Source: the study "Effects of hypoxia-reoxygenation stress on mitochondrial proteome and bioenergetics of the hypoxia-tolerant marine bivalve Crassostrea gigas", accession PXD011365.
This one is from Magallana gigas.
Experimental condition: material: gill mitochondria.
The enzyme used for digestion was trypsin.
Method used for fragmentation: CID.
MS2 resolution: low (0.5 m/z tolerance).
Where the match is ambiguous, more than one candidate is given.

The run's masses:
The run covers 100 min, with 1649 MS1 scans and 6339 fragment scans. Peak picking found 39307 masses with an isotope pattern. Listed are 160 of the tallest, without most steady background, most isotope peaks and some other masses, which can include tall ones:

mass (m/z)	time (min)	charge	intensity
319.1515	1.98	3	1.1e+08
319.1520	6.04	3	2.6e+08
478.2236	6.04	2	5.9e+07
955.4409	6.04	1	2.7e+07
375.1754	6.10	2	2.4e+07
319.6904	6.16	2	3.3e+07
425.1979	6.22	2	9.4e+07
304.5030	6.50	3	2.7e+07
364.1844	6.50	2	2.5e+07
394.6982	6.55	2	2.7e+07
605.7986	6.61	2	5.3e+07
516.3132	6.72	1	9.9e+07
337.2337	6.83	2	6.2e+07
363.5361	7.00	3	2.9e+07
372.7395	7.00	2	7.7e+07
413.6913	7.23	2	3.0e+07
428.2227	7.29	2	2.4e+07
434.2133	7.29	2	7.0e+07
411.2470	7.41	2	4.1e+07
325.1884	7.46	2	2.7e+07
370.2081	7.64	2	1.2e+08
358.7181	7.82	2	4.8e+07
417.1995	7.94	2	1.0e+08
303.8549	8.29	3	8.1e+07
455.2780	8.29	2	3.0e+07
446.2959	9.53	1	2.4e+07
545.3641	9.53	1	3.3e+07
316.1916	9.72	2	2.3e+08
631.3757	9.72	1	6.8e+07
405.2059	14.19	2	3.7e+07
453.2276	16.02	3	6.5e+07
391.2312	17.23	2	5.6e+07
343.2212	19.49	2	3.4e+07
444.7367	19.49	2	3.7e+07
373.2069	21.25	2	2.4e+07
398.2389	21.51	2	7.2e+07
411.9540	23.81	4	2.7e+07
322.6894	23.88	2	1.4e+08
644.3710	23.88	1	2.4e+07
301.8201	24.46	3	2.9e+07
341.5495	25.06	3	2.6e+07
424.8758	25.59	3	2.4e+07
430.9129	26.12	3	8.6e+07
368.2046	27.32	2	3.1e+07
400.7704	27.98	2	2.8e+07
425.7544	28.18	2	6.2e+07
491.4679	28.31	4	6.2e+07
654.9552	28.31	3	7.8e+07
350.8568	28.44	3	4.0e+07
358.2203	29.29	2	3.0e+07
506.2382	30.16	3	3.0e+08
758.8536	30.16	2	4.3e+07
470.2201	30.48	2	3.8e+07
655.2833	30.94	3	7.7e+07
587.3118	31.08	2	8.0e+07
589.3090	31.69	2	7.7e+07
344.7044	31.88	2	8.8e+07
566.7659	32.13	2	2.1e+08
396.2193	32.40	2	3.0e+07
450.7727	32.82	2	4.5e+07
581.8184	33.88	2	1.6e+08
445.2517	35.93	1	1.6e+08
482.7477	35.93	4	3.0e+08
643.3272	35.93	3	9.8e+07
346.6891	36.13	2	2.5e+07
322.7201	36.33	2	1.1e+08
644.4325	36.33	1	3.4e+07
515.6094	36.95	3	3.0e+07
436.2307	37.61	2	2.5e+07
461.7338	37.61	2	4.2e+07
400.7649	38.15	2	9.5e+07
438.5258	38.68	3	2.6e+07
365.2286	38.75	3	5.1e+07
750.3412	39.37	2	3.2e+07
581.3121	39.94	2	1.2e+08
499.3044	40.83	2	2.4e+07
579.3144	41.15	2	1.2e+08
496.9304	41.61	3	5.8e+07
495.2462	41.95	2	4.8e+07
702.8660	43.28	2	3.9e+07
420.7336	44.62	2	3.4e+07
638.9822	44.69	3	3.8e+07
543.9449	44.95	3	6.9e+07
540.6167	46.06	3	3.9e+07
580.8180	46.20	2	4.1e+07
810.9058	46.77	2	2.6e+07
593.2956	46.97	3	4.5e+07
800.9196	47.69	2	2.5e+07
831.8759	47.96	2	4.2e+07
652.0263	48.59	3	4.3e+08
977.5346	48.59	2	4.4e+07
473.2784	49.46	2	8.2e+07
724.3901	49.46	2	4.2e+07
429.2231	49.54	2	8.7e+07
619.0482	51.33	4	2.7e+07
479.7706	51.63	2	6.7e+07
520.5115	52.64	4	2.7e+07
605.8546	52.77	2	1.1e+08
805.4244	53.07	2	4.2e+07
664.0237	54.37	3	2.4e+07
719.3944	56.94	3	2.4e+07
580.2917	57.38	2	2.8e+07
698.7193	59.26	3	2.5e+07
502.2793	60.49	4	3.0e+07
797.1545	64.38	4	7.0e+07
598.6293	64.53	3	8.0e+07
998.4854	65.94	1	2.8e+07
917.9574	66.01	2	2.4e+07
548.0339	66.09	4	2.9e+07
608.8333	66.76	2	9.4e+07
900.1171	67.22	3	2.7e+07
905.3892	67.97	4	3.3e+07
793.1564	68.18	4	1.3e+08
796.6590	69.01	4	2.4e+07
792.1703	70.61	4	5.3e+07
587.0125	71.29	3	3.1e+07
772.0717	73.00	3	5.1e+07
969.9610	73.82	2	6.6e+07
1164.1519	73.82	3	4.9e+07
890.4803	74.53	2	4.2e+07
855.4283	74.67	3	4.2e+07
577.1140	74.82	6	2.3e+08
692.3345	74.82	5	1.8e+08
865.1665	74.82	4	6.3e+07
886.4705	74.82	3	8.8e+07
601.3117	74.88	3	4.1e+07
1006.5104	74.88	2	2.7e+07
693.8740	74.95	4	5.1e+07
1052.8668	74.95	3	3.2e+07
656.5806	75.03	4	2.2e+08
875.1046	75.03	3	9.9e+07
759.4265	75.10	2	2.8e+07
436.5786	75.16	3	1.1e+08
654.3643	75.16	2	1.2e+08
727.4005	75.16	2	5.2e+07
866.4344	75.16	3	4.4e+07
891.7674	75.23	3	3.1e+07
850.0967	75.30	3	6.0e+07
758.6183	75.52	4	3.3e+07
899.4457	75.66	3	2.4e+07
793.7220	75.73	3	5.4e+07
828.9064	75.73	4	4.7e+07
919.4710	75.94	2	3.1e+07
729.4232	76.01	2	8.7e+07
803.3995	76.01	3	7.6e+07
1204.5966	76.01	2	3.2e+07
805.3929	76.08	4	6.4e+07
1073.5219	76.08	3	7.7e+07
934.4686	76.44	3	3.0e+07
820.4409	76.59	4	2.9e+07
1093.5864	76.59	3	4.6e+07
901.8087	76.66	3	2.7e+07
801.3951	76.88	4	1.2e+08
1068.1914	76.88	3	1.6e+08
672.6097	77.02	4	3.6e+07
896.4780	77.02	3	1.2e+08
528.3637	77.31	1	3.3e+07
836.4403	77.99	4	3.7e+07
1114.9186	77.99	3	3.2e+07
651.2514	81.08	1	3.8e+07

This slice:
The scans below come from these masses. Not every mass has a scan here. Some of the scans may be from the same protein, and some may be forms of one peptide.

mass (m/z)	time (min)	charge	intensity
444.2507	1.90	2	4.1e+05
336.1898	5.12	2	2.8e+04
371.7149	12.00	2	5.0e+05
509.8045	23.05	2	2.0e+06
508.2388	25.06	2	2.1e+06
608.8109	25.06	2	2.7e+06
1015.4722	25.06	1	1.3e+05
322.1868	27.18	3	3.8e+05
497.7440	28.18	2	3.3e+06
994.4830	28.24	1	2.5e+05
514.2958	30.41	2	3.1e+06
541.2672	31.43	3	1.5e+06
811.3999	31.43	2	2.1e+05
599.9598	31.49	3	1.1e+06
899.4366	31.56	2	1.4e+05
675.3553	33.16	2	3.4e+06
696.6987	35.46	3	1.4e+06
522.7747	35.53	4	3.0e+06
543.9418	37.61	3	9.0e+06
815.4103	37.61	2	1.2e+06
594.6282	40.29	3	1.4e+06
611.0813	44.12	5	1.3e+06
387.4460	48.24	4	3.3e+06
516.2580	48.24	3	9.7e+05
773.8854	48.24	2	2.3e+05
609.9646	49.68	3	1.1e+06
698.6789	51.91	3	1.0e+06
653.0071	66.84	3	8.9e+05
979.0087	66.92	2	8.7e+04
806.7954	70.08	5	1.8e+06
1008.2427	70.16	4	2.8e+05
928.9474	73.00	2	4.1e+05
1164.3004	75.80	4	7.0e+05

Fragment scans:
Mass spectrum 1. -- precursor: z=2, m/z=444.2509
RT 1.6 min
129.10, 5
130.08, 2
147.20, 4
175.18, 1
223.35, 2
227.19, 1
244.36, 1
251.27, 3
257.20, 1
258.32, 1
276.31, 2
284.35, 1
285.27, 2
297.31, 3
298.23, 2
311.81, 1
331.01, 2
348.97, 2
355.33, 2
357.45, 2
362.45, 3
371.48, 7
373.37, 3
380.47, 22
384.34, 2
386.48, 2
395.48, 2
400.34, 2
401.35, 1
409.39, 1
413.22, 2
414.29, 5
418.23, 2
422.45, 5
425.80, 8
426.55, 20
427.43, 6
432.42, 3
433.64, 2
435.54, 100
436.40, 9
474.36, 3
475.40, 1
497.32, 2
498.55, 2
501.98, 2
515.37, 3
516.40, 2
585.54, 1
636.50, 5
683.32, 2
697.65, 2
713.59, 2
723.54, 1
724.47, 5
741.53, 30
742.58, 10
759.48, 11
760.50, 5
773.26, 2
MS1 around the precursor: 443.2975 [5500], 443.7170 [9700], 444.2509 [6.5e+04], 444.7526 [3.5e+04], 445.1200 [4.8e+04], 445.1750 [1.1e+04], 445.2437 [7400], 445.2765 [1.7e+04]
Labelled peaks: 129.10 -> y1-H2O; 147.20 -> y1; 276.31 -> y2; 373.37 -> y3; 380.47 -> y6 2+; 414.29 -> b3; 435.54 -> precursor-H2O 2+; 474.36 -> y4; 475.40 -> y4 M+1; 497.32 -> b4-H2O; 515.37 -> b4; 724.47 -> b6-NH3; 741.53 -> b6; 742.58 -> b6 M+1; 759.48 -> y6; 760.50 -> y6 M+1
Hits:
- KRETPEK 0.99
Source protein: Heat shock protein beta-1 (CGI_10017582, K1R1K6, Magallana gigas)

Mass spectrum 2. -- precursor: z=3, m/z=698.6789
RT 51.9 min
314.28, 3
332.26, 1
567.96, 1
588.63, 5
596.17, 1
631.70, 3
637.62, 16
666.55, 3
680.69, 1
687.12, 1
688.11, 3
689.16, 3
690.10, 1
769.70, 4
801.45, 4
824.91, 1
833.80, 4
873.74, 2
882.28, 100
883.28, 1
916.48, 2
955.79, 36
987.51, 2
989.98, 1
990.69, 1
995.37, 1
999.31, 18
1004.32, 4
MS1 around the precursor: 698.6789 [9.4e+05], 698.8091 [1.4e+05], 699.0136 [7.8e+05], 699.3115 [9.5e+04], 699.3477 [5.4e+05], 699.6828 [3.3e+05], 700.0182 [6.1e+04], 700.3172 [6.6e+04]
Labelled peaks: 588.63 -> y14 3+; 637.62 -> y15 3+; 666.55 -> y16 3+; 688.11 -> y11 2+; 769.70 -> y12 2+; 833.80 -> y13 2+; 882.28 -> y14 2+ or b15 2+; 916.48 -> b8-H2O; 955.79 -> y15 2+; 999.31 -> y16 2+
Hits:
- PSFPQYLTSEQENELRR 0.90
Source protein: a variant or close relative of Fructose-bisphosphate aldolase (A0A8W8MNT7, Magallana gigas)

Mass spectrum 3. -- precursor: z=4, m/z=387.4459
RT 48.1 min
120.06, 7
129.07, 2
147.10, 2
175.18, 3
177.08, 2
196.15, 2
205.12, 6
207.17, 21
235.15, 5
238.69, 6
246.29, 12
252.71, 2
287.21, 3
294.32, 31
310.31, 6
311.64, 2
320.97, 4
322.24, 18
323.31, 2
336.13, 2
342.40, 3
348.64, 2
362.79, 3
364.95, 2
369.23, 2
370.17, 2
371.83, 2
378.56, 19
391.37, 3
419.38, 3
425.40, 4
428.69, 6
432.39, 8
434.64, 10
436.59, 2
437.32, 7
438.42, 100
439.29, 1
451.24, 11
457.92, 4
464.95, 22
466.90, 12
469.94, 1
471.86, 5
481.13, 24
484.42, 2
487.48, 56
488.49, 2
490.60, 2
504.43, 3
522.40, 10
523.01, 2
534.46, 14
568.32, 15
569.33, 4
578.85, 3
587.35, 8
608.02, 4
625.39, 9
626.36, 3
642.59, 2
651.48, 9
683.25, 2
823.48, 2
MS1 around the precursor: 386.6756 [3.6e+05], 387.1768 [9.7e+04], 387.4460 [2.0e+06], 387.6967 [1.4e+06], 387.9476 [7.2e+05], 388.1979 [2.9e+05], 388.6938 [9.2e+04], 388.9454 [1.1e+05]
Labelled peaks: 120.06 -> imm(F); 129.07 -> y1-H2O; 147.10 -> y1; 207.17 -> a2; 235.15 -> b2; 246.29 -> y2; 294.32 -> y5 2+; 362.79 -> y6 2+; 434.64 -> b11 3+; 438.42 -> y11 3+; 464.95 -> y8 2+; 481.13 -> b8 2+; 487.48 -> y12 3+; 504.43 -> b4; 522.40 -> y9 2+; 578.85 -> y10 2+; 587.35 -> y5; 651.48 -> b11 2+; 823.48 -> b7
Hits:
- SFRLDGFHPDEVK 0.99
Source protein: Heat shock protein beta-1 (CGI_10017582, K1R1K6, Magallana gigas)

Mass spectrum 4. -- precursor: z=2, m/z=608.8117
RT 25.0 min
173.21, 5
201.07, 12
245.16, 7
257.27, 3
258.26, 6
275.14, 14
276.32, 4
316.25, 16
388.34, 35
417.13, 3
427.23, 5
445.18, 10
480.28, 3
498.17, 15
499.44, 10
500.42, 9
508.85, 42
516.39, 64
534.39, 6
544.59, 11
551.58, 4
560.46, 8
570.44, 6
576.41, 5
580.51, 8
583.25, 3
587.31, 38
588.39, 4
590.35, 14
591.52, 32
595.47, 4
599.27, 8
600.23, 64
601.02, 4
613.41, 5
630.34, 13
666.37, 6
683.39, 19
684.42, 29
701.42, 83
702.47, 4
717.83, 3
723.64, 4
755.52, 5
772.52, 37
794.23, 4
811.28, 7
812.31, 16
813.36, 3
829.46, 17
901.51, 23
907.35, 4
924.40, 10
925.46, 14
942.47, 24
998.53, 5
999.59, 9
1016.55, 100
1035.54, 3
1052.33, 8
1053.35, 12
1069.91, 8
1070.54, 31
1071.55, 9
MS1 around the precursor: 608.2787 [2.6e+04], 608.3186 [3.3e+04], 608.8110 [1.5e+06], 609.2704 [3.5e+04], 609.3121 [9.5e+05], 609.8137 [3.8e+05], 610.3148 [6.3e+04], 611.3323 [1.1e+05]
Labelled peaks: 173.21 -> a2; 201.07 -> b2; 257.27 -> y2-H2O; 258.26 -> y2-NH3; 275.14 -> y2; 316.25 -> b3; 388.34 -> y3; 427.23 -> b4-H2O; 445.18 -> b4; 499.44 -> y4-NH3; 508.85 -> y9 2+; 516.39 -> y4; 570.44 -> y5-NH3; 587.31 -> y5; 588.39 -> y5 M+1; 600.23 -> precursor-H2O 2+; 613.41 -> b6-NH3; 630.34 -> b6; 683.39 -> b7-H2O; 684.42 -> y6-NH3 or b7-NH3; 701.42 -> y6; 702.47 -> y6 M+1; 755.52 -> y7-NH3; 772.52 -> y7; 812.31 -> b8-NH3; 813.36 -> b8-NH3 M+1; 829.46 -> b8; 901.51 -> y8; 924.40 -> b9-H2O; 925.46 -> b9-NH3; 942.47 -> b9; 998.53 -> y9-H2O; 999.59 -> y9-NH3; 1016.55 -> y9; 1070.54 -> b10; 1071.55 -> b10 M+1
Hits:
- SIDEANAQLQK 0.99
Source protein: Methyltransferase domain-containing protein (CGI_10007416, K1PU04, Magallana gigas)

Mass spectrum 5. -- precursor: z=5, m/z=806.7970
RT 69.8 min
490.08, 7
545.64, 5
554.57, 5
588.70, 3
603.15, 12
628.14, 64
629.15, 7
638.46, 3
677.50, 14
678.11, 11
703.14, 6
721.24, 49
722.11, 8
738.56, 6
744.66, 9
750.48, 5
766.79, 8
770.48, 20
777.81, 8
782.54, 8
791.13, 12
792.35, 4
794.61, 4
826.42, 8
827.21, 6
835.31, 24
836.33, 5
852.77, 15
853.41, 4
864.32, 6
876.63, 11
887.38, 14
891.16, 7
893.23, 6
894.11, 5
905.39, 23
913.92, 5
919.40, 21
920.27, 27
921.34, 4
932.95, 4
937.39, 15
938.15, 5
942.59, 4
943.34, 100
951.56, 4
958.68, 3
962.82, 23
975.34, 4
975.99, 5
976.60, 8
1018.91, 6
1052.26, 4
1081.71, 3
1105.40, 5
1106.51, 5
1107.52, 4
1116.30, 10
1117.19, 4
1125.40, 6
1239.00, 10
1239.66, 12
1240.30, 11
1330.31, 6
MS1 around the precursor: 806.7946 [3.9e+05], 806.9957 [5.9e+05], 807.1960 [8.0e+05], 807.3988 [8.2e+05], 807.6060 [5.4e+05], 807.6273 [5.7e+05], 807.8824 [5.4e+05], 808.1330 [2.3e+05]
Labelled peaks: 628.14 -> y10 2+; 677.50 -> y11 2+; 721.24 -> y12 2+; 791.13 -> y20 3+; 835.31 -> y14 2+; 852.77 -> y22 3+; 919.40 -> y24 3+; 1081.71 -> b20 2+; 1105.40 -> b10; 1116.30 -> b21-H2O 2+; 1239.00 -> b23 2+
Hits:
- AITQGDEDM(ox)QVAEAGQPFKESLDLSVFEPDHINVKR 0.90
Source protein: Heat shock protein beta-1 (CGI_10017582, K1R1K6, Magallana gigas)

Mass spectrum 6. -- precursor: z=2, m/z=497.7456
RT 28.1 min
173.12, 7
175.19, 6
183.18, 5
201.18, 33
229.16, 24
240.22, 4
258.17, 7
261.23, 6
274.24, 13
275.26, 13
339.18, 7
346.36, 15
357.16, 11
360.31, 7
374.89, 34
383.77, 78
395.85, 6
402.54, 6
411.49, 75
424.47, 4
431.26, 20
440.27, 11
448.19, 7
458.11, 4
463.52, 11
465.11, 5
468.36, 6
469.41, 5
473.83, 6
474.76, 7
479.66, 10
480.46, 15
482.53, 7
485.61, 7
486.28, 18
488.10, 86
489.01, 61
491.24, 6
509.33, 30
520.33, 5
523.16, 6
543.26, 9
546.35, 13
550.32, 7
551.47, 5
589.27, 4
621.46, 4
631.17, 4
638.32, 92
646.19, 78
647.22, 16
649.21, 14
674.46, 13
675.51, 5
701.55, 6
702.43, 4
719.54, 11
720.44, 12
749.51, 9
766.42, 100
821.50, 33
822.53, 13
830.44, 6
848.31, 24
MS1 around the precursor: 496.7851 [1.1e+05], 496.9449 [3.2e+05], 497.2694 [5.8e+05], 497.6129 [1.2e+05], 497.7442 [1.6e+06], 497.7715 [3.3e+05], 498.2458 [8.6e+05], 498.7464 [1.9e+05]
Labelled peaks: 201.18 -> a2; 229.16 -> b2; 258.17 -> y2-NH3; 275.26 -> y2; 339.18 -> b3-H2O; 346.36 -> y3; 357.16 -> b3; 383.77 -> y6 2+; 431.26 -> y7-H2O 2+; 440.27 -> y7 2+; 486.28 -> b4; 509.33 -> y4; 638.32 -> y5; 649.21 -> b5; 720.44 -> b6; 766.42 -> y6; 830.44 -> b7-H2O; 848.31 -> b7
Hits:
- DLQEYAQK 0.99
Source protein: Golgi-associated plant pathogenesis-related protein 1 (CGI_10010393, K1Q2L6, Magallana gigas)

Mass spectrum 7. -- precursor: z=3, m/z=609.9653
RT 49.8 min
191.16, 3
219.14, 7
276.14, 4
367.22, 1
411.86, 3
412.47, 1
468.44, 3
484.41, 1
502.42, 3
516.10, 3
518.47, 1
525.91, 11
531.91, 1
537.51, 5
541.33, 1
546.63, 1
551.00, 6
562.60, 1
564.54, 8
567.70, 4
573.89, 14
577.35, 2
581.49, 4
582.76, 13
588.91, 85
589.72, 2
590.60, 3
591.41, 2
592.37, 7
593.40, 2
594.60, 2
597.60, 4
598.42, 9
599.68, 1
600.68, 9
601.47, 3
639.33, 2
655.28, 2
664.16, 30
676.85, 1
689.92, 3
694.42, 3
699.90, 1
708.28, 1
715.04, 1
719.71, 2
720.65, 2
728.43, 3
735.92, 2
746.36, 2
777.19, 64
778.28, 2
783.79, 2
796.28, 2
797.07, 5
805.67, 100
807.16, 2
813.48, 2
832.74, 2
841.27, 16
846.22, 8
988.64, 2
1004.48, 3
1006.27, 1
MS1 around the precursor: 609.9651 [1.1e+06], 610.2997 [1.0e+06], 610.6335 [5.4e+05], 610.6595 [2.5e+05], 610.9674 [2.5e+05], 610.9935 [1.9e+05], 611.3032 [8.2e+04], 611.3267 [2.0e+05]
Labelled peaks: 191.16 -> a2; 219.14 -> b2; 276.14 -> b3; 411.86 -> y7 2+; 468.44 -> y4; 502.42 -> b5; 537.51 -> y14 3+; 551.00 -> y9 2+; 564.54 -> y5-NH3; 581.49 -> y5; 664.16 -> y11 2+; 694.42 -> y6; 728.43 -> b7; 777.19 -> y13 2+; 805.67 -> y14 2+; 841.27 -> y15 2+
Hits:
- M(ox)AGPEPEYDKIITGYK 0.99
Source protein: AB hydrolase-1 domain-containing protein (CGI_10008581, K1Q6X7, Magallana gigas)

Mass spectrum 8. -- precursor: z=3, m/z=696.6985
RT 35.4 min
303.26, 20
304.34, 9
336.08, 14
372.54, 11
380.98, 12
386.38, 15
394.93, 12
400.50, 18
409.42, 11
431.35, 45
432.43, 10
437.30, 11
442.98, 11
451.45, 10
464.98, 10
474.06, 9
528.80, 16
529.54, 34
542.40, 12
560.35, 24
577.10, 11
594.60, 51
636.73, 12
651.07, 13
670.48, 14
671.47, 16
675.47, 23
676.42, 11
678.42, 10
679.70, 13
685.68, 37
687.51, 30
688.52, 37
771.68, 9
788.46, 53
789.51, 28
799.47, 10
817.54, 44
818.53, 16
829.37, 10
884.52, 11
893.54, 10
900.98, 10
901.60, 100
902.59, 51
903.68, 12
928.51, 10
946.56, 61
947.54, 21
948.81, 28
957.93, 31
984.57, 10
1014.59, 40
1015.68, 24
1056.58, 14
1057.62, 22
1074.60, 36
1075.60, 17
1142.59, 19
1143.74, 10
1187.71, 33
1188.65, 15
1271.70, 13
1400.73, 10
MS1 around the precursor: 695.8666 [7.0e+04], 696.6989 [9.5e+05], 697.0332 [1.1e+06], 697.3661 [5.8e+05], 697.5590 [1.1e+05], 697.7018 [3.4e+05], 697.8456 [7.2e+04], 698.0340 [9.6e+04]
Labelled peaks: 303.26 -> y2; 394.93 -> b6 2+; 409.42 -> y6 2+; 431.35 -> y3; 432.43 -> y3 M+1; 451.45 -> b7 2+; 474.06 -> y7 2+; 542.40 -> y4-H2O; 560.35 -> y4; 594.60 -> y9 2+; 636.73 -> b10 2+; 651.07 -> y10 2+; 670.48 -> y5-H2O; 671.47 -> y5-NH3; 675.47 -> b5; 676.42 -> b5 M+1; 688.52 -> y5; 771.68 -> y12 2+; 788.46 -> b6; 789.51 -> b6 M+1; 799.47 -> y6-H2O; 817.54 -> y6; 818.53 -> y6 M+1; 829.37 -> b13 2+; 901.60 -> b7; 902.59 -> b7 M+1; 928.51 -> y7-H2O; 946.56 -> y7; 947.54 -> y7 M+1; 948.81 -> b15-H2O 2+; 957.93 -> b15 2+; 1014.59 -> b8; 1015.68 -> b8 M+1; 1056.58 -> y8-H2O; 1074.60 -> y8; 1075.60 -> y8 M+1; 1142.59 -> b9; 1143.74 -> b9 M+1; 1187.71 -> y9; 1188.65 -> y9 M+1; 1271.70 -> b10; 1400.73 -> b11
Hits:
- FRENQLILQEEQEKQR 0.99
Source protein: Mitochondrial import inner membrane translocase subunit TIM50 (A0A8W8HPD4, Magallana gigas)

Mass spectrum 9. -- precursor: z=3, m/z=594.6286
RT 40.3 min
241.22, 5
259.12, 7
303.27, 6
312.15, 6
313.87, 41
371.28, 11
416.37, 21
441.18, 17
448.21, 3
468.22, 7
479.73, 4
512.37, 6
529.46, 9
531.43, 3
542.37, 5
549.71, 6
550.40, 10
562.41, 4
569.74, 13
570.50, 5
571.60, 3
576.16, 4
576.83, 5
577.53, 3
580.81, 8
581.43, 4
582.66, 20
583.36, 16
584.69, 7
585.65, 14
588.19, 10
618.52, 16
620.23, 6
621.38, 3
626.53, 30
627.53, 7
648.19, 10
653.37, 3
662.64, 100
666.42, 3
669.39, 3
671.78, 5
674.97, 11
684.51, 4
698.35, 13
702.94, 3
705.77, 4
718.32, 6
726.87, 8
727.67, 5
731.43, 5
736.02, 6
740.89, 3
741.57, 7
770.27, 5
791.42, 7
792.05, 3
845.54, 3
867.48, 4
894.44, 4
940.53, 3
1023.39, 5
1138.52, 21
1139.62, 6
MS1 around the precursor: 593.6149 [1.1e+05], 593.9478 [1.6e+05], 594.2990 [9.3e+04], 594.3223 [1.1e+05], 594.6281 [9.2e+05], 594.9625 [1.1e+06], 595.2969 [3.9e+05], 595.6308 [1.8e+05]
Labelled peaks: 303.27 -> y2; 313.87 -> y5 2+; 371.28 -> y6 2+; 416.37 -> y3; 441.18 -> b4-H2O; 529.46 -> y4; 618.52 -> b11-H2O 2+; 626.53 -> y5; 662.64 -> y11 2+; 666.42 -> b6-H2O; 674.97 -> b12-H2O 2+; 684.51 -> b6; 726.87 -> y12 2+; 741.57 -> y6; 1138.52 -> b10-H2O; 1139.62 -> b10-H2O M+1
Hits:
- EAEEPKPMEDPIIQR 0.99
Source protein: NADP-dependent oxidoreductase domain-containing protein (A0A8W8LTP2, Magallana gigas)

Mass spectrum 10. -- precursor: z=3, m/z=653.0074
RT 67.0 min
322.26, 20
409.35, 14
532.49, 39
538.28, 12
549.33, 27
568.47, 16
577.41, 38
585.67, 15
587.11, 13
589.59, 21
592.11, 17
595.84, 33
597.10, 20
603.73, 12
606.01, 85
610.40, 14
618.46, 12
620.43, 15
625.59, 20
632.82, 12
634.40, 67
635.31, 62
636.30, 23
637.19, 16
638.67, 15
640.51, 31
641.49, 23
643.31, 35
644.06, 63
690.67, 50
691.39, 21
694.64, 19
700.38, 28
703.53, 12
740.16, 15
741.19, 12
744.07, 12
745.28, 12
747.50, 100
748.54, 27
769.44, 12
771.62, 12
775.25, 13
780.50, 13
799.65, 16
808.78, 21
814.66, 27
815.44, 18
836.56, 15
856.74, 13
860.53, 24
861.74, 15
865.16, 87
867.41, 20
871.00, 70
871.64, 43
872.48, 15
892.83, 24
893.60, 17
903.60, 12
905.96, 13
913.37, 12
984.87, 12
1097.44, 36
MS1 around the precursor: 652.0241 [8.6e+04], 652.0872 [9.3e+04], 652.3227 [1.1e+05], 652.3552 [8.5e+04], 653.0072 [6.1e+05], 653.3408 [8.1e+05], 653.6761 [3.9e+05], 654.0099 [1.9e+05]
Labelled peaks: 549.33 -> b10 2+; 577.41 -> y5; 606.01 -> b11 2+; 634.40 -> b12 2+; 690.67 -> b13 2+ or y6; 747.50 -> y7; 748.54 -> y7 M+1; 799.65 -> y15 2+; 860.53 -> y8; 865.16 -> y16 2+; 905.96 -> b17 2+; 913.37 -> b8; 1097.44 -> b10
Hits:
- VEMEDAHTAILGLPYGLK 0.99
Source protein: FERM domain-containing protein 8 (CGI_10013978, K1QL55, Magallana gigas)

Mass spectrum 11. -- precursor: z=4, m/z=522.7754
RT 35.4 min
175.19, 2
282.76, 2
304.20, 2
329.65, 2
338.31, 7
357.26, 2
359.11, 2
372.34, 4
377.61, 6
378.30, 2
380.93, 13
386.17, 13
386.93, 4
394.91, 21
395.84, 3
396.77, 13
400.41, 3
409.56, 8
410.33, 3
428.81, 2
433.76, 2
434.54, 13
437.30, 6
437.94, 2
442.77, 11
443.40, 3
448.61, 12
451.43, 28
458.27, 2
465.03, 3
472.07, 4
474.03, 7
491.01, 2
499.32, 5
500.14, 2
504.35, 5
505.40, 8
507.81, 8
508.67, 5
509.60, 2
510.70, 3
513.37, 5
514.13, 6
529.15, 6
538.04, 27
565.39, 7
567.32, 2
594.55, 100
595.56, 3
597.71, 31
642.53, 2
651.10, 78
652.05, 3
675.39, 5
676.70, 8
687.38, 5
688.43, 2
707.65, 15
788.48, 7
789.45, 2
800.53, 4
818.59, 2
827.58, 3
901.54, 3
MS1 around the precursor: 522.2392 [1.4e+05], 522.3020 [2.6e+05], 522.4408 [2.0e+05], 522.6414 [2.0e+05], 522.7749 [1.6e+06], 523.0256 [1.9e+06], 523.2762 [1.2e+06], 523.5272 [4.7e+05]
Same neutral mass as scan 8, in a different charge state and at about the same time. Shared peaks include scan 8's b5, b6, b6 2+, b7, b7 2+, y6 2+, y9 2+ and y10 2+.
Labelled peaks: 175.19 -> y1; 394.91 -> b6 2+; 396.77 -> y9 3+; 409.56 -> y6 2+; 434.54 -> y10 3+; 451.43 -> b7 2+; 507.81 -> b8 2+; 538.04 -> y8 2+; 594.55 -> y9 2+; 651.10 -> y10 2+; 675.39 -> b5; 707.65 -> y11 2+; 788.48 -> b6; 789.45 -> b6 M+1; 901.54 -> b7
Hits:
- FRENQLILQEEQEKQR 0.99
Source protein: Mitochondrial import inner membrane translocase subunit TIM50 (A0A8W8HPD4, Magallana gigas)

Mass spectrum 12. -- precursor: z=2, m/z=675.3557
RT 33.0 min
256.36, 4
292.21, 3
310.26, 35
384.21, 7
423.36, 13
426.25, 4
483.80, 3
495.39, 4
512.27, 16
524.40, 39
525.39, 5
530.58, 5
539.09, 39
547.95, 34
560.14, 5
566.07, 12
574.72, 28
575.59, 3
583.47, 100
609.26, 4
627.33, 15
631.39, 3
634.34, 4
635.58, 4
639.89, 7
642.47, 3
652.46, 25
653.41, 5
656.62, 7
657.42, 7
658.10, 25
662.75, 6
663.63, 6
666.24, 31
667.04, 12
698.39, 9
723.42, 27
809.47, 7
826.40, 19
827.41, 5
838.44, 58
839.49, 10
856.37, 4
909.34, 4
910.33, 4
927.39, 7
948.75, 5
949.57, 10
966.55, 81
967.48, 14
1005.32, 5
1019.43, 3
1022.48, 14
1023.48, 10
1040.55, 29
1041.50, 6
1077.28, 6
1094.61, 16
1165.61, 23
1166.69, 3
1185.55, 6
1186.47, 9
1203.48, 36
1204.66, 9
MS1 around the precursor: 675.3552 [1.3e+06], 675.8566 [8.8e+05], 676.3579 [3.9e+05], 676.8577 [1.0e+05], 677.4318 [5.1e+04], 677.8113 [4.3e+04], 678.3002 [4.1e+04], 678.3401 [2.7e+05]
Labelled peaks: 292.21 -> y2-H2O; 310.26 -> y2; 384.21 -> b4; 423.36 -> y3; 483.80 -> y8 2+; 495.39 -> b5-NH3; 512.27 -> b5; 524.40 -> y4; 525.39 -> y4 M+1; 547.95 -> y9 2+; 583.47 -> y10 2+; 609.26 -> b6-H2O; 627.33 -> b6; 634.34 -> y5-H2O; 639.89 -> y11 2+; 652.46 -> y5; 653.41 -> y5 M+1; 666.24 -> precursor-H2O 2+; 698.39 -> b7; 723.42 -> y6; 809.47 -> b8-NH3; 826.40 -> b8; 827.41 -> b8 M+1; 838.44 -> y7; 839.49 -> y7 M+1; 927.39 -> b9; 949.57 -> y8-NH3; 966.55 -> y8; 967.48 -> y8 M+1; 1022.48 -> b10-H2O; 1023.48 -> b10-H2O M+1; 1040.55 -> b10; 1041.50 -> b10 M+1; 1094.61 -> y9; 1165.61 -> y10; 1166.69 -> y10 M+1; 1185.55 -> b11-H2O; 1203.48 -> b11; 1204.66 -> b11 M+1
Hits:
- ALAQQDAQTLYK 0.99
Source protein: Annexin (A0A8W8MRX7, Magallana gigas)

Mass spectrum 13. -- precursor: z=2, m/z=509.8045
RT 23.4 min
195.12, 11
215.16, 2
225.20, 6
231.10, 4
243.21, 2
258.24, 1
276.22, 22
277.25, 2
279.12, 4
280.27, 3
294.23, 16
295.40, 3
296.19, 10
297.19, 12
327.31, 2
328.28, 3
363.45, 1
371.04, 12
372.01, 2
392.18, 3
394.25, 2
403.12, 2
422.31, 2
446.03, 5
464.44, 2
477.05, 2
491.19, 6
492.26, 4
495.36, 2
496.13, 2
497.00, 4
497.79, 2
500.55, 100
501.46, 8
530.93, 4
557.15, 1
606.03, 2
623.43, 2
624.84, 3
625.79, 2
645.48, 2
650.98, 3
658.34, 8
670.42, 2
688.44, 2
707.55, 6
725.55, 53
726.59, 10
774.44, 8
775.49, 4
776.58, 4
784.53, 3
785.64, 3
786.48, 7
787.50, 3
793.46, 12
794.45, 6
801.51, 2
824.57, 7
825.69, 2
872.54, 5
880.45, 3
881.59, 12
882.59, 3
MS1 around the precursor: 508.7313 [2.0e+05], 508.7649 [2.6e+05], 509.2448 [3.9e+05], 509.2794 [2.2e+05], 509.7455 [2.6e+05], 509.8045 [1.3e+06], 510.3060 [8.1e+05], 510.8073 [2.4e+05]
Labelled peaks: 195.12 -> b2; 276.22 -> b3-H2O; 294.23 -> b3; 500.55 -> precursor-H2O 2+; 670.42 -> b7-H2O; 688.44 -> b7; 707.55 -> y7-H2O; 725.55 -> y7; 726.59 -> y7 M+1; 801.51 -> b8; 824.57 -> y8; 825.69 -> y8 M+1; 872.54 -> b9; 881.59 -> y9; 882.59 -> y9 M+1
Hits:
- HGVPPVTLAK 0.99
Source protein: Golgi-associated plant pathogenesis-related protein 1 (CGI_10010393, K1Q2L6, Magallana gigas)

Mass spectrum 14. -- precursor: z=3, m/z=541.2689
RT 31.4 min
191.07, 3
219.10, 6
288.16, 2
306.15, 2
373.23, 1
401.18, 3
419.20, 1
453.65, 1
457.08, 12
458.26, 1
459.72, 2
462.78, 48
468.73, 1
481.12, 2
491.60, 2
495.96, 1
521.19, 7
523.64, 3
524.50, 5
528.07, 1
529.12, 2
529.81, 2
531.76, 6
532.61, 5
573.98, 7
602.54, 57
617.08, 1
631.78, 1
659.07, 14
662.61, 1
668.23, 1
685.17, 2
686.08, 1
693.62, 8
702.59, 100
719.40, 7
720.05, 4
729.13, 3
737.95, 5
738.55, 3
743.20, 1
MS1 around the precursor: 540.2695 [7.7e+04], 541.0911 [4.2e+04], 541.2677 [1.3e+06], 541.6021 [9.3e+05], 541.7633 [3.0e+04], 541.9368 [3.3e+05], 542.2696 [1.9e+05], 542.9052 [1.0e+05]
Labelled peaks: 191.07 -> a2; 219.10 -> b2; 462.78 -> y12-H2O 3+; 573.98 -> y9 2+; 602.54 -> y10 2+; 659.07 -> y11 2+; 702.59 -> y12 2+; 737.95 -> y13 2+
Hits:
- FASIGVENTEENRR 0.99
Source protein: Fructose-bisphosphate aldolase (A0A8W8MNT7, Magallana gigas)

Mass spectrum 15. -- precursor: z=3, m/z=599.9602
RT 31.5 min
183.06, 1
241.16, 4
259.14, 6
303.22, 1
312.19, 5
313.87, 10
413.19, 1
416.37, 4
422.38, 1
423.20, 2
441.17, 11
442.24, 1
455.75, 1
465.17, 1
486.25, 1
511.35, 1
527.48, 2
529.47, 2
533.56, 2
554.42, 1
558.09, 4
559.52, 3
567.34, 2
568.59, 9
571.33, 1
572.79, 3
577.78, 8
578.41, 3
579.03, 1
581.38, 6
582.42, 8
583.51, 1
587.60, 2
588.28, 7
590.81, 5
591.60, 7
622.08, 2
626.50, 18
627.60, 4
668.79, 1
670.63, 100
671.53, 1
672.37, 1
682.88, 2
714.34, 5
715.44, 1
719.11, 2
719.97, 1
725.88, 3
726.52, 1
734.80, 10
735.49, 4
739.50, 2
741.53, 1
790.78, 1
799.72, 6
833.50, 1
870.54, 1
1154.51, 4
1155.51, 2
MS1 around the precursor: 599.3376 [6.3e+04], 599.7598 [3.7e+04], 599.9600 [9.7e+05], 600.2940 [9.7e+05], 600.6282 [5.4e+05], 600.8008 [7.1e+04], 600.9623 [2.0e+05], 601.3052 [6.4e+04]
Compared with scan 9, this peptide measures about 15.99 Da heavier. Shared peaks include scan 9's y3 and y5 2+. Moved by the same mass, divided by the ion's charge: that scan's y11 2+ to 670.63, y12 2+ to 734.80.
Labelled peaks: 312.19 -> b3-H2O; 313.87 -> y5 2+; 416.37 -> y3; 441.17 -> b4-H2O; 442.24 -> b4-H2O M+1; 533.56 -> y13 3+; 558.09 -> y9 2+; 577.78 -> b10-H2O 2+; 626.50 -> y5 or b11-H2O 2+; 670.63 -> y11 2+; 725.88 -> y12-H2O 2+; 734.80 -> y12 2+; 739.50 -> b13-H2O 2+; 799.72 -> y13 2+; 1154.51 -> b10-H2O; 1155.51 -> b10-H2O M+1
Hits:
- EAEEPKPM(ox)EDPIIQR 0.99
Source protein: NADP-dependent oxidoreductase domain-containing protein (A0A8W8LTP2, Magallana gigas)

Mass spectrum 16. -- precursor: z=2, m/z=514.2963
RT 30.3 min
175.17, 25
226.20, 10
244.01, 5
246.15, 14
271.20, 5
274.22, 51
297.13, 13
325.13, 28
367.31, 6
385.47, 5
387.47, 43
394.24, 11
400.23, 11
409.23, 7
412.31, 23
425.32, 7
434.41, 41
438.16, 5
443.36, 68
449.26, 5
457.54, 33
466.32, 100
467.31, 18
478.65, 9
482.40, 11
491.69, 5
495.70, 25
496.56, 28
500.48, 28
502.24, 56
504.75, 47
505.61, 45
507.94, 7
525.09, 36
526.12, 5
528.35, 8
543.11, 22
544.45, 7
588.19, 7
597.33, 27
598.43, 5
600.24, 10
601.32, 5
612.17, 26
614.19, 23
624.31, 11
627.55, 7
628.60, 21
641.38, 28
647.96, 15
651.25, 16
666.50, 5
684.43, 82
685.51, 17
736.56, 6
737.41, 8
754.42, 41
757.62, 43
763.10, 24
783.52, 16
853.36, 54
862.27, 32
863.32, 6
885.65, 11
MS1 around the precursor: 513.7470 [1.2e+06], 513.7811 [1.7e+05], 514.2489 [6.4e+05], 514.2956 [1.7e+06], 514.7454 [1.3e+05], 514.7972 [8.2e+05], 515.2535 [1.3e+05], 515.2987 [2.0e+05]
Labelled peaks: 175.17 -> y1; 271.20 -> b3; 274.22 -> y2; 387.47 -> y3; 400.23 -> b4; 443.36 -> y7 2+; 500.48 -> y4; 528.35 -> b5; 624.31 -> b6-NH3; 628.60 -> y5; 641.38 -> b6; 736.56 -> b7-H2O; 737.41 -> b7-NH3; 754.42 -> b7; 757.62 -> y6; 853.36 -> b8; 885.65 -> y7
Hits:
- AAQEQLLVR 0.99
Source protein: Fructose-bisphosphate aldolase (A0A8W8MNT7, Magallana gigas)

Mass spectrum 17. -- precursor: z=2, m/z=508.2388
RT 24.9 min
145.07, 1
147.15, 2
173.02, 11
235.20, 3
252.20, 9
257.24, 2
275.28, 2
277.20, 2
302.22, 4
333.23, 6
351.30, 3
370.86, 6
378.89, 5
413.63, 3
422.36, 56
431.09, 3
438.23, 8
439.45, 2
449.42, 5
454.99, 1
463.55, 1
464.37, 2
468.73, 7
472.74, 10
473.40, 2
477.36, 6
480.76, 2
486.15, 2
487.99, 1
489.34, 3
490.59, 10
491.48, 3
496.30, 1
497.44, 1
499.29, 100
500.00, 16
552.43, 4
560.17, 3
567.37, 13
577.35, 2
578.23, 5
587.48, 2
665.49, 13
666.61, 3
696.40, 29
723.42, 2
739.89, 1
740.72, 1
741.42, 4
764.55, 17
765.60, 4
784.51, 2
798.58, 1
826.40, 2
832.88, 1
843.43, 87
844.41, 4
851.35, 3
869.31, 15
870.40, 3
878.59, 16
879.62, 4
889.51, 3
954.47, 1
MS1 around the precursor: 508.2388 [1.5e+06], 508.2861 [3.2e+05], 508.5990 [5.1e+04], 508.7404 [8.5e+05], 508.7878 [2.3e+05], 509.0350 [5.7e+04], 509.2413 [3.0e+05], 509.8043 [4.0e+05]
Labelled peaks: 173.02 -> b2; 275.28 -> y2; 302.22 -> b3-H2O; 422.36 -> y6 2+; 431.09 -> b4-H2O; 438.23 -> y3; 449.42 -> b4; 472.74 -> y7 2+; 499.29 -> precursor-H2O 2+; 560.17 -> b5-H2O; 567.37 -> y4; 578.23 -> b5; 696.40 -> y5; 723.42 -> b6-H2O; 741.42 -> b6; 826.40 -> y6-NH3; 843.43 -> y6; 844.41 -> y6 M+1; 851.35 -> b7-H2O; 869.31 -> b7; 870.40 -> b7 M+1
Hits:
- ATFEEYQK 0.99
Source protein: Annexin (A0A8W8MRX7, Magallana gigas)

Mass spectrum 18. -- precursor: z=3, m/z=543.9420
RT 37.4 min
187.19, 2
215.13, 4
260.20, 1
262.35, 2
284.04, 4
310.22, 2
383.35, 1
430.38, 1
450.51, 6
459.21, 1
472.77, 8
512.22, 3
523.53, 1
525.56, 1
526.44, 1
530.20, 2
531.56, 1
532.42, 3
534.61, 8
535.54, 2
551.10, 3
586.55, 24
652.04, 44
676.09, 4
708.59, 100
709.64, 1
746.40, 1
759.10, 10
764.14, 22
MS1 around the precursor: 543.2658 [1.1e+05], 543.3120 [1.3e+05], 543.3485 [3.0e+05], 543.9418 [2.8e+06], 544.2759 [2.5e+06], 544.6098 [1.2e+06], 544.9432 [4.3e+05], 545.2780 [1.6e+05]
Labelled peaks: 187.19 -> a2; 215.13 -> b2; 310.22 -> b3-H2O; 472.77 -> y12 3+; 512.22 -> b5-H2O; 530.20 -> b5; 551.10 -> y9 2+; 586.55 -> y10 2+; 652.04 -> y11 2+; 708.59 -> y12 2+; 759.10 -> y13 2+
Hits:
- LTIMAPTRPEEEDK 0.99
Source protein: Heat shock protein beta-1 (CGI_10017582, K1R1K6, Magallana gigas)

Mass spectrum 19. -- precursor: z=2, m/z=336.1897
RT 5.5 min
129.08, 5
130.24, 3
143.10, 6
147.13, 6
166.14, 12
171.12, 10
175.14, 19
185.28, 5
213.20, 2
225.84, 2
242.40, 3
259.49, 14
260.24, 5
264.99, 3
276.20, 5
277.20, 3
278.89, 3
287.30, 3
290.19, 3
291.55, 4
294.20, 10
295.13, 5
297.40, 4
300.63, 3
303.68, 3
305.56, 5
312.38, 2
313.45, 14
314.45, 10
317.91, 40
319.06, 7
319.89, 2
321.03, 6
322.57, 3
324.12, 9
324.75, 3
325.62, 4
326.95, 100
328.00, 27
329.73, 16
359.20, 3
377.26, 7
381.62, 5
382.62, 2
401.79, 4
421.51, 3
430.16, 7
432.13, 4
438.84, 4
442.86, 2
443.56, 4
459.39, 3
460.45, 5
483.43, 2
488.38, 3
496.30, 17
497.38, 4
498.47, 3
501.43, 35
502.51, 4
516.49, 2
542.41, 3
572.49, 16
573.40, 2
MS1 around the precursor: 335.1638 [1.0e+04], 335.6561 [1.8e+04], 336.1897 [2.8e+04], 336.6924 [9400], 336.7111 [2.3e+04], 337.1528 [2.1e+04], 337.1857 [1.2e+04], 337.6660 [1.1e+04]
Labelled peaks: 147.13 -> y1; 171.12 -> b2; 313.45 -> b4; 326.95 -> precursor-H2O 2+; 359.20 -> y3; 501.43 -> y5; 502.51 -> y5 M+1; 572.49 -> y6; 573.40 -> y6 M+1
Hits:
- VAAADPK 0.60
Source protein: Arylsulfatase I (CGI_10028027, K1R8V9, Magallana gigas), if the peptide is right

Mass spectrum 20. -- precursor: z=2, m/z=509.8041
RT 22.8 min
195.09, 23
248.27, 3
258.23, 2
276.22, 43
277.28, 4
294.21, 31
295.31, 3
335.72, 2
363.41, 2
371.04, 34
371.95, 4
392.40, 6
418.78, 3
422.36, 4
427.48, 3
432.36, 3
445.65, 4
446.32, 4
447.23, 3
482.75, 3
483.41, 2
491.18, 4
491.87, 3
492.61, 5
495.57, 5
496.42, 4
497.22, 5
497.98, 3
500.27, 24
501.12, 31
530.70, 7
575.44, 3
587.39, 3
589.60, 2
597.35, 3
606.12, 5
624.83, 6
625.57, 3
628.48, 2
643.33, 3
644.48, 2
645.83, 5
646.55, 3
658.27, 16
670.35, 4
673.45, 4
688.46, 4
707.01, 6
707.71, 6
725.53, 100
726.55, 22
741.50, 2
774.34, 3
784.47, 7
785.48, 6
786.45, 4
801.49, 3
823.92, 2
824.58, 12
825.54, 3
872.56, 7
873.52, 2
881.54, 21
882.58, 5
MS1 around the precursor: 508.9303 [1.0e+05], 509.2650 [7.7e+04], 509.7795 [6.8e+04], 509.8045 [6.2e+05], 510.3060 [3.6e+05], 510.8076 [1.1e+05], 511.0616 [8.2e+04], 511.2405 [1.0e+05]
The same precursor as scan 13. Shared peaks include that scan's b2, b3, b7, b8, b9, y7, y8 and y9.
Labelled peaks: 195.09 -> b2; 276.22 -> b3-H2O; 294.21 -> b3; 432.36 -> y4; 501.12 -> precursor-H2O 2+; 587.39 -> b6; 628.48 -> y6; 670.35 -> b7-H2O; 688.46 -> b7; 725.53 -> y7; 726.55 -> y7 M+1; 801.49 -> b8; 824.58 -> y8; 825.54 -> y8 M+1; 872.56 -> b9; 873.52 -> b9 M+1; 881.54 -> y9; 882.58 -> y9 M+1
Hits:
- HGVPPVTLAK 0.99
Source protein: Golgi-associated plant pathogenesis-related protein 1 (CGI_10010393, K1Q2L6, Magallana gigas)

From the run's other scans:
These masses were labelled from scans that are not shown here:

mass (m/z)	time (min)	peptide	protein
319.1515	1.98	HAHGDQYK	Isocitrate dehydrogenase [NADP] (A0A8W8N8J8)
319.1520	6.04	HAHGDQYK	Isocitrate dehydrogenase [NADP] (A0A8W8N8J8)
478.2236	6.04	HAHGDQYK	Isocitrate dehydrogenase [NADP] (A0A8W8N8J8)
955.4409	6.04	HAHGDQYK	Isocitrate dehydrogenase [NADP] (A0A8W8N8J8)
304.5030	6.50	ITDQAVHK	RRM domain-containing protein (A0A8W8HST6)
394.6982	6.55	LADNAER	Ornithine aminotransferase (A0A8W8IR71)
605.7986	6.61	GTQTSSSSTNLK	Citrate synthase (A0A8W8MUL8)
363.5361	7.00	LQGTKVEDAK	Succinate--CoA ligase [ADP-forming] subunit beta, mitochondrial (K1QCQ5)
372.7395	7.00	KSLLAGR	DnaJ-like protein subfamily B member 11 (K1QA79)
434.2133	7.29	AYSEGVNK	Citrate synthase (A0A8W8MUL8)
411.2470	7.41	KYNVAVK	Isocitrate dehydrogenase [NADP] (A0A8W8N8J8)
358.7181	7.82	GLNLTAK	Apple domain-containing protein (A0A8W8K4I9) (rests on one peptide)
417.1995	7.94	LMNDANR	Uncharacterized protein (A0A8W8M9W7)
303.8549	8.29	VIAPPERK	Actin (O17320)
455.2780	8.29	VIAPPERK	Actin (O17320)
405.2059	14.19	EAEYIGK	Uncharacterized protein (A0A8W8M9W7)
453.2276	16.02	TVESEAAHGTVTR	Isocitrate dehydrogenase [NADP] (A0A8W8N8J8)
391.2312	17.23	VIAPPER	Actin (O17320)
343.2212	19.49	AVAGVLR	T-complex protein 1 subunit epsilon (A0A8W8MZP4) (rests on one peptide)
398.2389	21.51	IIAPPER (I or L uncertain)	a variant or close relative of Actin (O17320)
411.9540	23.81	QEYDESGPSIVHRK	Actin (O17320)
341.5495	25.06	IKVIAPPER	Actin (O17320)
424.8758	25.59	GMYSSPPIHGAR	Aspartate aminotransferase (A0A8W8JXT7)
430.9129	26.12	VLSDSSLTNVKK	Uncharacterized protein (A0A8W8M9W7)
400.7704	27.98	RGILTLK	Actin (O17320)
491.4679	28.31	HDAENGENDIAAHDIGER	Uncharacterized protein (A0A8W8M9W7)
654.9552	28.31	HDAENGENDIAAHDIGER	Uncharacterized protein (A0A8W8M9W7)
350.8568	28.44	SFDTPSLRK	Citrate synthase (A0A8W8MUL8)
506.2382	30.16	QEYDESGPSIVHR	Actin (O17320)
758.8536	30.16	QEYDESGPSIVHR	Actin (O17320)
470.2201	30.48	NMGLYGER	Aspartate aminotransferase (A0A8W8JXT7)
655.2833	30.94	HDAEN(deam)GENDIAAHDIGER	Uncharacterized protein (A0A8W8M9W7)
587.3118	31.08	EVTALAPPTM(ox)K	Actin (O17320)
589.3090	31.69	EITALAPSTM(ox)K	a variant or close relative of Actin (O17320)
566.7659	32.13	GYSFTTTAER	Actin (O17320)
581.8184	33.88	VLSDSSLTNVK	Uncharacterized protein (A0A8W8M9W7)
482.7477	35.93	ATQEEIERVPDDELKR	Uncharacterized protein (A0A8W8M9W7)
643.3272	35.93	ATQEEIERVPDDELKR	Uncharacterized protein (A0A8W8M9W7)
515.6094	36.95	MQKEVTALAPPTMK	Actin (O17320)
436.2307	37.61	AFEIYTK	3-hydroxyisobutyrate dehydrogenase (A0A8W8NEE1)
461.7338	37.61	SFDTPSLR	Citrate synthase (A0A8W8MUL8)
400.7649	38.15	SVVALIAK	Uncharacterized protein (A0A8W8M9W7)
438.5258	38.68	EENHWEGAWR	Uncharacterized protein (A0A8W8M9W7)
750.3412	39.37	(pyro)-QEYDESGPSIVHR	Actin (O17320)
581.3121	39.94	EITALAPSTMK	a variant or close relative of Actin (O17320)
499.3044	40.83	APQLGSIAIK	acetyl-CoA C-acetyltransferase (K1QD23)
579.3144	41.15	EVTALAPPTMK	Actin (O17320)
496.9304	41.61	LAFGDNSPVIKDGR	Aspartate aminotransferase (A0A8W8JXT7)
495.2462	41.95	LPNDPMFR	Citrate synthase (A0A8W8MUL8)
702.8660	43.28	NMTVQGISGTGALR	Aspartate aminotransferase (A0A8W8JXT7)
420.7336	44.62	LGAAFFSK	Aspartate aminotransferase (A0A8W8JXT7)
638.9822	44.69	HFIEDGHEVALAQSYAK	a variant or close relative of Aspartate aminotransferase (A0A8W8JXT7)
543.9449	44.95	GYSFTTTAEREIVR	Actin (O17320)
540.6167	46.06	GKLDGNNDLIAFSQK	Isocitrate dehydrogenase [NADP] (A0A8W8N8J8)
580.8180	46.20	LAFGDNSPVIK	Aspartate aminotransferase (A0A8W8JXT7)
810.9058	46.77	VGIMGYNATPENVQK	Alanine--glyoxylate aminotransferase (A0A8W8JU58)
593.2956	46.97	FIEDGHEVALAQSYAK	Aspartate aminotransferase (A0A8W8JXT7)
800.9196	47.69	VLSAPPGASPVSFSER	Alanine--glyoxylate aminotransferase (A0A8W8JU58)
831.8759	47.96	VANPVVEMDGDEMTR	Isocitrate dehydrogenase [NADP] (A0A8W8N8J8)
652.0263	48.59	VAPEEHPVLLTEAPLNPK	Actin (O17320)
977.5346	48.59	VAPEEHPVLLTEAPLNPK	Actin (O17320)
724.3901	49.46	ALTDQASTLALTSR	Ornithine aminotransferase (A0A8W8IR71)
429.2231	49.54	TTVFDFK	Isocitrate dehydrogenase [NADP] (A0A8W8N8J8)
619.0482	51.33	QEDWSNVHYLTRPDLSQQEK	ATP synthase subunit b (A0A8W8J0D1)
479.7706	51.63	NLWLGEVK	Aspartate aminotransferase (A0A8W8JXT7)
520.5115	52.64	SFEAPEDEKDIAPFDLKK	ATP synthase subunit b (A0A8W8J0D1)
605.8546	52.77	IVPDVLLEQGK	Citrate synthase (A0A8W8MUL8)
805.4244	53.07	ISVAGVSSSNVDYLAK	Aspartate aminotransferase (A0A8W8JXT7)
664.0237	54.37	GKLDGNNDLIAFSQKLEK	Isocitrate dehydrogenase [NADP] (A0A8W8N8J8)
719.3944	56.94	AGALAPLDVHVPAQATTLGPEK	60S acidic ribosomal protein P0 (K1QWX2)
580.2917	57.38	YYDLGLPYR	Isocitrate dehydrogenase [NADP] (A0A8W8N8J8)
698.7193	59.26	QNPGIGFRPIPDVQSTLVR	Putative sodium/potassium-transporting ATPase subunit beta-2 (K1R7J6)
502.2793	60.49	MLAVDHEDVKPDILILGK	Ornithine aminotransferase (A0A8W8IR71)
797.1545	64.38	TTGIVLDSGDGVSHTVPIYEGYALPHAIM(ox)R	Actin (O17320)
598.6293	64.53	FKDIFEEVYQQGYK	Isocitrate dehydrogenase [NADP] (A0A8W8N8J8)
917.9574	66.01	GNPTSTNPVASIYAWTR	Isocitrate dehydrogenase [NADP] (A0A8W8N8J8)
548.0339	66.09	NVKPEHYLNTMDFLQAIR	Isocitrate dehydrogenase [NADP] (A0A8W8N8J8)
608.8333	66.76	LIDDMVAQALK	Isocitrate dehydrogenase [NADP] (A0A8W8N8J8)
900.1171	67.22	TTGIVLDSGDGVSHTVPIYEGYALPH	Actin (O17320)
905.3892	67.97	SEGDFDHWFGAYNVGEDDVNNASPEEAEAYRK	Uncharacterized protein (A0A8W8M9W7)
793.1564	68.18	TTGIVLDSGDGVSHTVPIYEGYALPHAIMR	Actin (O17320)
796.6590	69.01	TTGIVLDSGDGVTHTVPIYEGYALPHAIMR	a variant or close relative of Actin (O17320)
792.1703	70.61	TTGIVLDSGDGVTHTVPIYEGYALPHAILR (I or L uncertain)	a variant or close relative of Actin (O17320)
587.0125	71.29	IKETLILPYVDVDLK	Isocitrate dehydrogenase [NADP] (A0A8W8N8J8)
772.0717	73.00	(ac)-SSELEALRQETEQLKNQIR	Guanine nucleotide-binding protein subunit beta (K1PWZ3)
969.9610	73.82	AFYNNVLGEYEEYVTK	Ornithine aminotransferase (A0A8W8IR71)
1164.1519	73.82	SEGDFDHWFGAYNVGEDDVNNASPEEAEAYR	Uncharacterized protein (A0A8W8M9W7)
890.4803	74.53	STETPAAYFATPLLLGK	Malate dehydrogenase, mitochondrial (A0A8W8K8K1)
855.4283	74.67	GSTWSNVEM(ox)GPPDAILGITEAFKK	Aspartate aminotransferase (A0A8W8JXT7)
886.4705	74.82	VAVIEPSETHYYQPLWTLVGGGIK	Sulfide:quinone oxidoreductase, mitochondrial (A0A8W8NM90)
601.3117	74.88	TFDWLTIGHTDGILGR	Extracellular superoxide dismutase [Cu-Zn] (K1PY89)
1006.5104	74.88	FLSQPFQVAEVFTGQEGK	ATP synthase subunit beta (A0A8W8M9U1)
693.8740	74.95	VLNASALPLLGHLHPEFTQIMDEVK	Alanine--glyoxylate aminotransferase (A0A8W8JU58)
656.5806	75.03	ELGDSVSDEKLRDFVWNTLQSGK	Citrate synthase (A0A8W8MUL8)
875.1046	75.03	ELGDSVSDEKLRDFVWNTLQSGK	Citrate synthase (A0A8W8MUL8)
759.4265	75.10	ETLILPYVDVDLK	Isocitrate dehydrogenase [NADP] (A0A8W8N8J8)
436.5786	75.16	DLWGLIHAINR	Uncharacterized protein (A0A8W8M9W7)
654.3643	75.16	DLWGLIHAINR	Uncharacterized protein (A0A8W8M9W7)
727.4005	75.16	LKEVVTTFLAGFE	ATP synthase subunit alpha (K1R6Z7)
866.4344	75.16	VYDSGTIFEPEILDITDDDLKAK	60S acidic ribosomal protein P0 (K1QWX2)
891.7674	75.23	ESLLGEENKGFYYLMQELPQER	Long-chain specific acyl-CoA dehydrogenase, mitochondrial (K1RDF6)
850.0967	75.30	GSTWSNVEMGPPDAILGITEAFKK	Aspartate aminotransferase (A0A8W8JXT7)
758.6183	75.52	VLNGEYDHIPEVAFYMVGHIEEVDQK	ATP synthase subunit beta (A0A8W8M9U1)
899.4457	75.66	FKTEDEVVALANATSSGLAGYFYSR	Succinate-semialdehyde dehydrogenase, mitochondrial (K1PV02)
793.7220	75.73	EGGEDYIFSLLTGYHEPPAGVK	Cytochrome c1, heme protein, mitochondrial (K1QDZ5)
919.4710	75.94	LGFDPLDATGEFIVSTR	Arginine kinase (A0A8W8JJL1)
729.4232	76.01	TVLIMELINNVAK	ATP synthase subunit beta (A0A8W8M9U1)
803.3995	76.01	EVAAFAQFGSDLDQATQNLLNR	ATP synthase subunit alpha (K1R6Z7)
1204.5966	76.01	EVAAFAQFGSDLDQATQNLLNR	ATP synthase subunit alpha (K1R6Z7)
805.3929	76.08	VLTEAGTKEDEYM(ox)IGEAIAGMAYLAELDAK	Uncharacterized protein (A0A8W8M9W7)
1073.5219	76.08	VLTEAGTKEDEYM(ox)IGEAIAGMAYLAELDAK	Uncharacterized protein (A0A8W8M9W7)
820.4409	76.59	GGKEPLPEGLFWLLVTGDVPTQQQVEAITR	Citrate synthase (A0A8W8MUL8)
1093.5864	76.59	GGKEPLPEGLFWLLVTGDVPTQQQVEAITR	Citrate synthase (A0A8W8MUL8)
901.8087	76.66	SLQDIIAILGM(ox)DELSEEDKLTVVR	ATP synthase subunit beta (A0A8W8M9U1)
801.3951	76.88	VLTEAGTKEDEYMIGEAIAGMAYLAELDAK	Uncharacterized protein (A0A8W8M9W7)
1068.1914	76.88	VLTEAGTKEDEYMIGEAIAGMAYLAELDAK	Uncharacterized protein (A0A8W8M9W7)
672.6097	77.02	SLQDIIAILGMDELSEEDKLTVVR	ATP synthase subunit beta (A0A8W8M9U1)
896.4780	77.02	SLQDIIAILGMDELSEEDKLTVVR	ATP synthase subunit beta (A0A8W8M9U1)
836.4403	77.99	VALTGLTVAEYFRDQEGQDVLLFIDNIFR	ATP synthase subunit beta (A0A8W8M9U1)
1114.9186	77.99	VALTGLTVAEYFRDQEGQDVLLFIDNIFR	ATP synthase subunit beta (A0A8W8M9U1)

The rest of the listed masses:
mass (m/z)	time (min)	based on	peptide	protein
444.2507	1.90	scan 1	KRETPEK	Heat shock protein beta-1 (K1R1K6)
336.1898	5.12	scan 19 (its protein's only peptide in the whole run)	VAAADPK (uncertain)	Arylsulfatase I (K1R8V9), if the peptide is right (rests on one peptide)
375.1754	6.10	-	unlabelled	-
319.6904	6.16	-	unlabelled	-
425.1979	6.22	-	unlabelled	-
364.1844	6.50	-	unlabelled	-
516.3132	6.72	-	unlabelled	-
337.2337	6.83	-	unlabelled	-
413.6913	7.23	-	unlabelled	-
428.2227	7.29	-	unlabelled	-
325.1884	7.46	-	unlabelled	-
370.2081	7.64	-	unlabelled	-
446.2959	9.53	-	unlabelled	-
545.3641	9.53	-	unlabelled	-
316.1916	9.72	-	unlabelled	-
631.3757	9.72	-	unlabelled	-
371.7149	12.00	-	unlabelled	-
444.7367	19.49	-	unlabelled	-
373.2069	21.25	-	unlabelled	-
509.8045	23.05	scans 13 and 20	HGVPPVTLAK	Golgi-associated plant pathogenesis-related protein 1 (K1Q2L6)
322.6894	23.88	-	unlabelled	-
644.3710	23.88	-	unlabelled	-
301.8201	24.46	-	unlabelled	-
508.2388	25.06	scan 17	ATFEEYQK	Annexin (A0A8W8MRX7)
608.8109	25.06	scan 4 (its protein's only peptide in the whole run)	SIDEANAQLQK	Methyltransferase domain-containing protein (K1PU04) (rests on one peptide)
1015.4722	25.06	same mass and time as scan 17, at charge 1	ATFEEYQK	Annexin (A0A8W8MRX7)
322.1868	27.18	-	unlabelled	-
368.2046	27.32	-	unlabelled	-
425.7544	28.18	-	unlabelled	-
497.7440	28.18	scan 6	DLQEYAQK	Golgi-associated plant pathogenesis-related protein 1 (K1Q2L6)
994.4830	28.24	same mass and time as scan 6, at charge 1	DLQEYAQK	Golgi-associated plant pathogenesis-related protein 1 (K1Q2L6)
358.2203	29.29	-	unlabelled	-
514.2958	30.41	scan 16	AAQEQLLVR	Fructose-bisphosphate aldolase (A0A8W8MNT7)
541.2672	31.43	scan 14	FASIGVENTEENRR	Fructose-bisphosphate aldolase (A0A8W8MNT7)
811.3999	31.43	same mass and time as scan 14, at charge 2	FASIGVENTEENRR	Fructose-bisphosphate aldolase (A0A8W8MNT7)
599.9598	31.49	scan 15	EAEEPKPM(ox)EDPIIQR	NADP-dependent oxidoreductase domain-containing protein (A0A8W8LTP2)
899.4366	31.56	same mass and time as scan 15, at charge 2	EAEEPKPM(ox)EDPIIQR	NADP-dependent oxidoreductase domain-containing protein (A0A8W8LTP2)
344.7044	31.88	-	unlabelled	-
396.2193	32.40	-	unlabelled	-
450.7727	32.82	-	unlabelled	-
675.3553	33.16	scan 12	ALAQQDAQTLYK	Annexin (A0A8W8MRX7)
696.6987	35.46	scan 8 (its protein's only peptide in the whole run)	FRENQLILQEEQEKQR	Mitochondrial import inner membrane translocase subunit TIM50 (A0A8W8HPD4) (rests on one peptide)
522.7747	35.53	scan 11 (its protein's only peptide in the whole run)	FRENQLILQEEQEKQR	Mitochondrial import inner membrane translocase subunit TIM50 (A0A8W8HPD4) (rests on one peptide)
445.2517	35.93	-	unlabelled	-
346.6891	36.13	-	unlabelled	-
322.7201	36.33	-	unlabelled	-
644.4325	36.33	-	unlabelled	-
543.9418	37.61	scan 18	LTIMAPTRPEEEDK	Heat shock protein beta-1 (K1R1K6)
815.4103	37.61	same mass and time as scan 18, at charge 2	LTIMAPTRPEEEDK	Heat shock protein beta-1 (K1R1K6)
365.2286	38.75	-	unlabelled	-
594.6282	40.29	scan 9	EAEEPKPMEDPIIQR	NADP-dependent oxidoreductase domain-containing protein (A0A8W8LTP2)
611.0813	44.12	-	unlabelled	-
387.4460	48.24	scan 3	SFRLDGFHPDEVK	Heat shock protein beta-1 (K1R1K6)
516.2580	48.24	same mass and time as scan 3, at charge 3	SFRLDGFHPDEVK	Heat shock protein beta-1 (K1R1K6)
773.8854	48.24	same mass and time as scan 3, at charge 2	SFRLDGFHPDEVK	Heat shock protein beta-1 (K1R1K6)
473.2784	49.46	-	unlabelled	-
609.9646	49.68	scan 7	M(ox)AGPEPEYDKIITGYK	AB hydrolase-1 domain-containing protein (K1Q6X7)
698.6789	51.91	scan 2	PSFPQYLTSEQENELRR	a variant or close relative of Fructose-bisphosphate aldolase (A0A8W8MNT7)
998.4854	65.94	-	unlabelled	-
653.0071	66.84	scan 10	VEMEDAHTAILGLPYGLK	FERM domain-containing protein 8 (K1QL55)
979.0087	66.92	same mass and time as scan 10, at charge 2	VEMEDAHTAILGLPYGLK	FERM domain-containing protein 8 (K1QL55)
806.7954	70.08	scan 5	AITQGDEDM(ox)QVAEAGQPFKESLDLSVFEPDHINVKR	Heat shock protein beta-1 (K1R1K6)
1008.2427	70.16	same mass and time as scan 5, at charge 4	AITQGDEDM(ox)QVAEAGQPFKESLDLSVFEPDHINVKR	Heat shock protein beta-1 (K1R1K6)
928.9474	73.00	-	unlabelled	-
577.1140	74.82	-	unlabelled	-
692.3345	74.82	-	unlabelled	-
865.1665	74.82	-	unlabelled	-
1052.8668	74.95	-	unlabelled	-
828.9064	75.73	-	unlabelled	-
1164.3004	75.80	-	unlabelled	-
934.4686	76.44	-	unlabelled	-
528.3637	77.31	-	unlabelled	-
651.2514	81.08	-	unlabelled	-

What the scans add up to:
- Scans 1, 3, 5 and 18: 4 peptides of Heat shock protein beta-1 (CGI_10017582, K1R1K6, Magallana gigas). These scans cover residues 45-51, 55-67, 144-179 and 228-241 of its 241 residues.
- Scans 2, 14 and 16: 3 peptides of Fructose-bisphosphate aldolase (A0A8W8MNT7, Magallana gigas) or of its close relatives.
- Scans 6, 13 and 20: 2 peptides of Golgi-associated plant pathogenesis-related protein 1 (CGI_10010393, K1Q2L6, Magallana gigas). These scans cover residues 104-121 of its 236 residues.
- Scans 12 and 17: 2 peptides of Annexin (A0A8W8MRX7, Magallana gigas). These scans cover residues 457-468 and 495-502 of its 605 residues.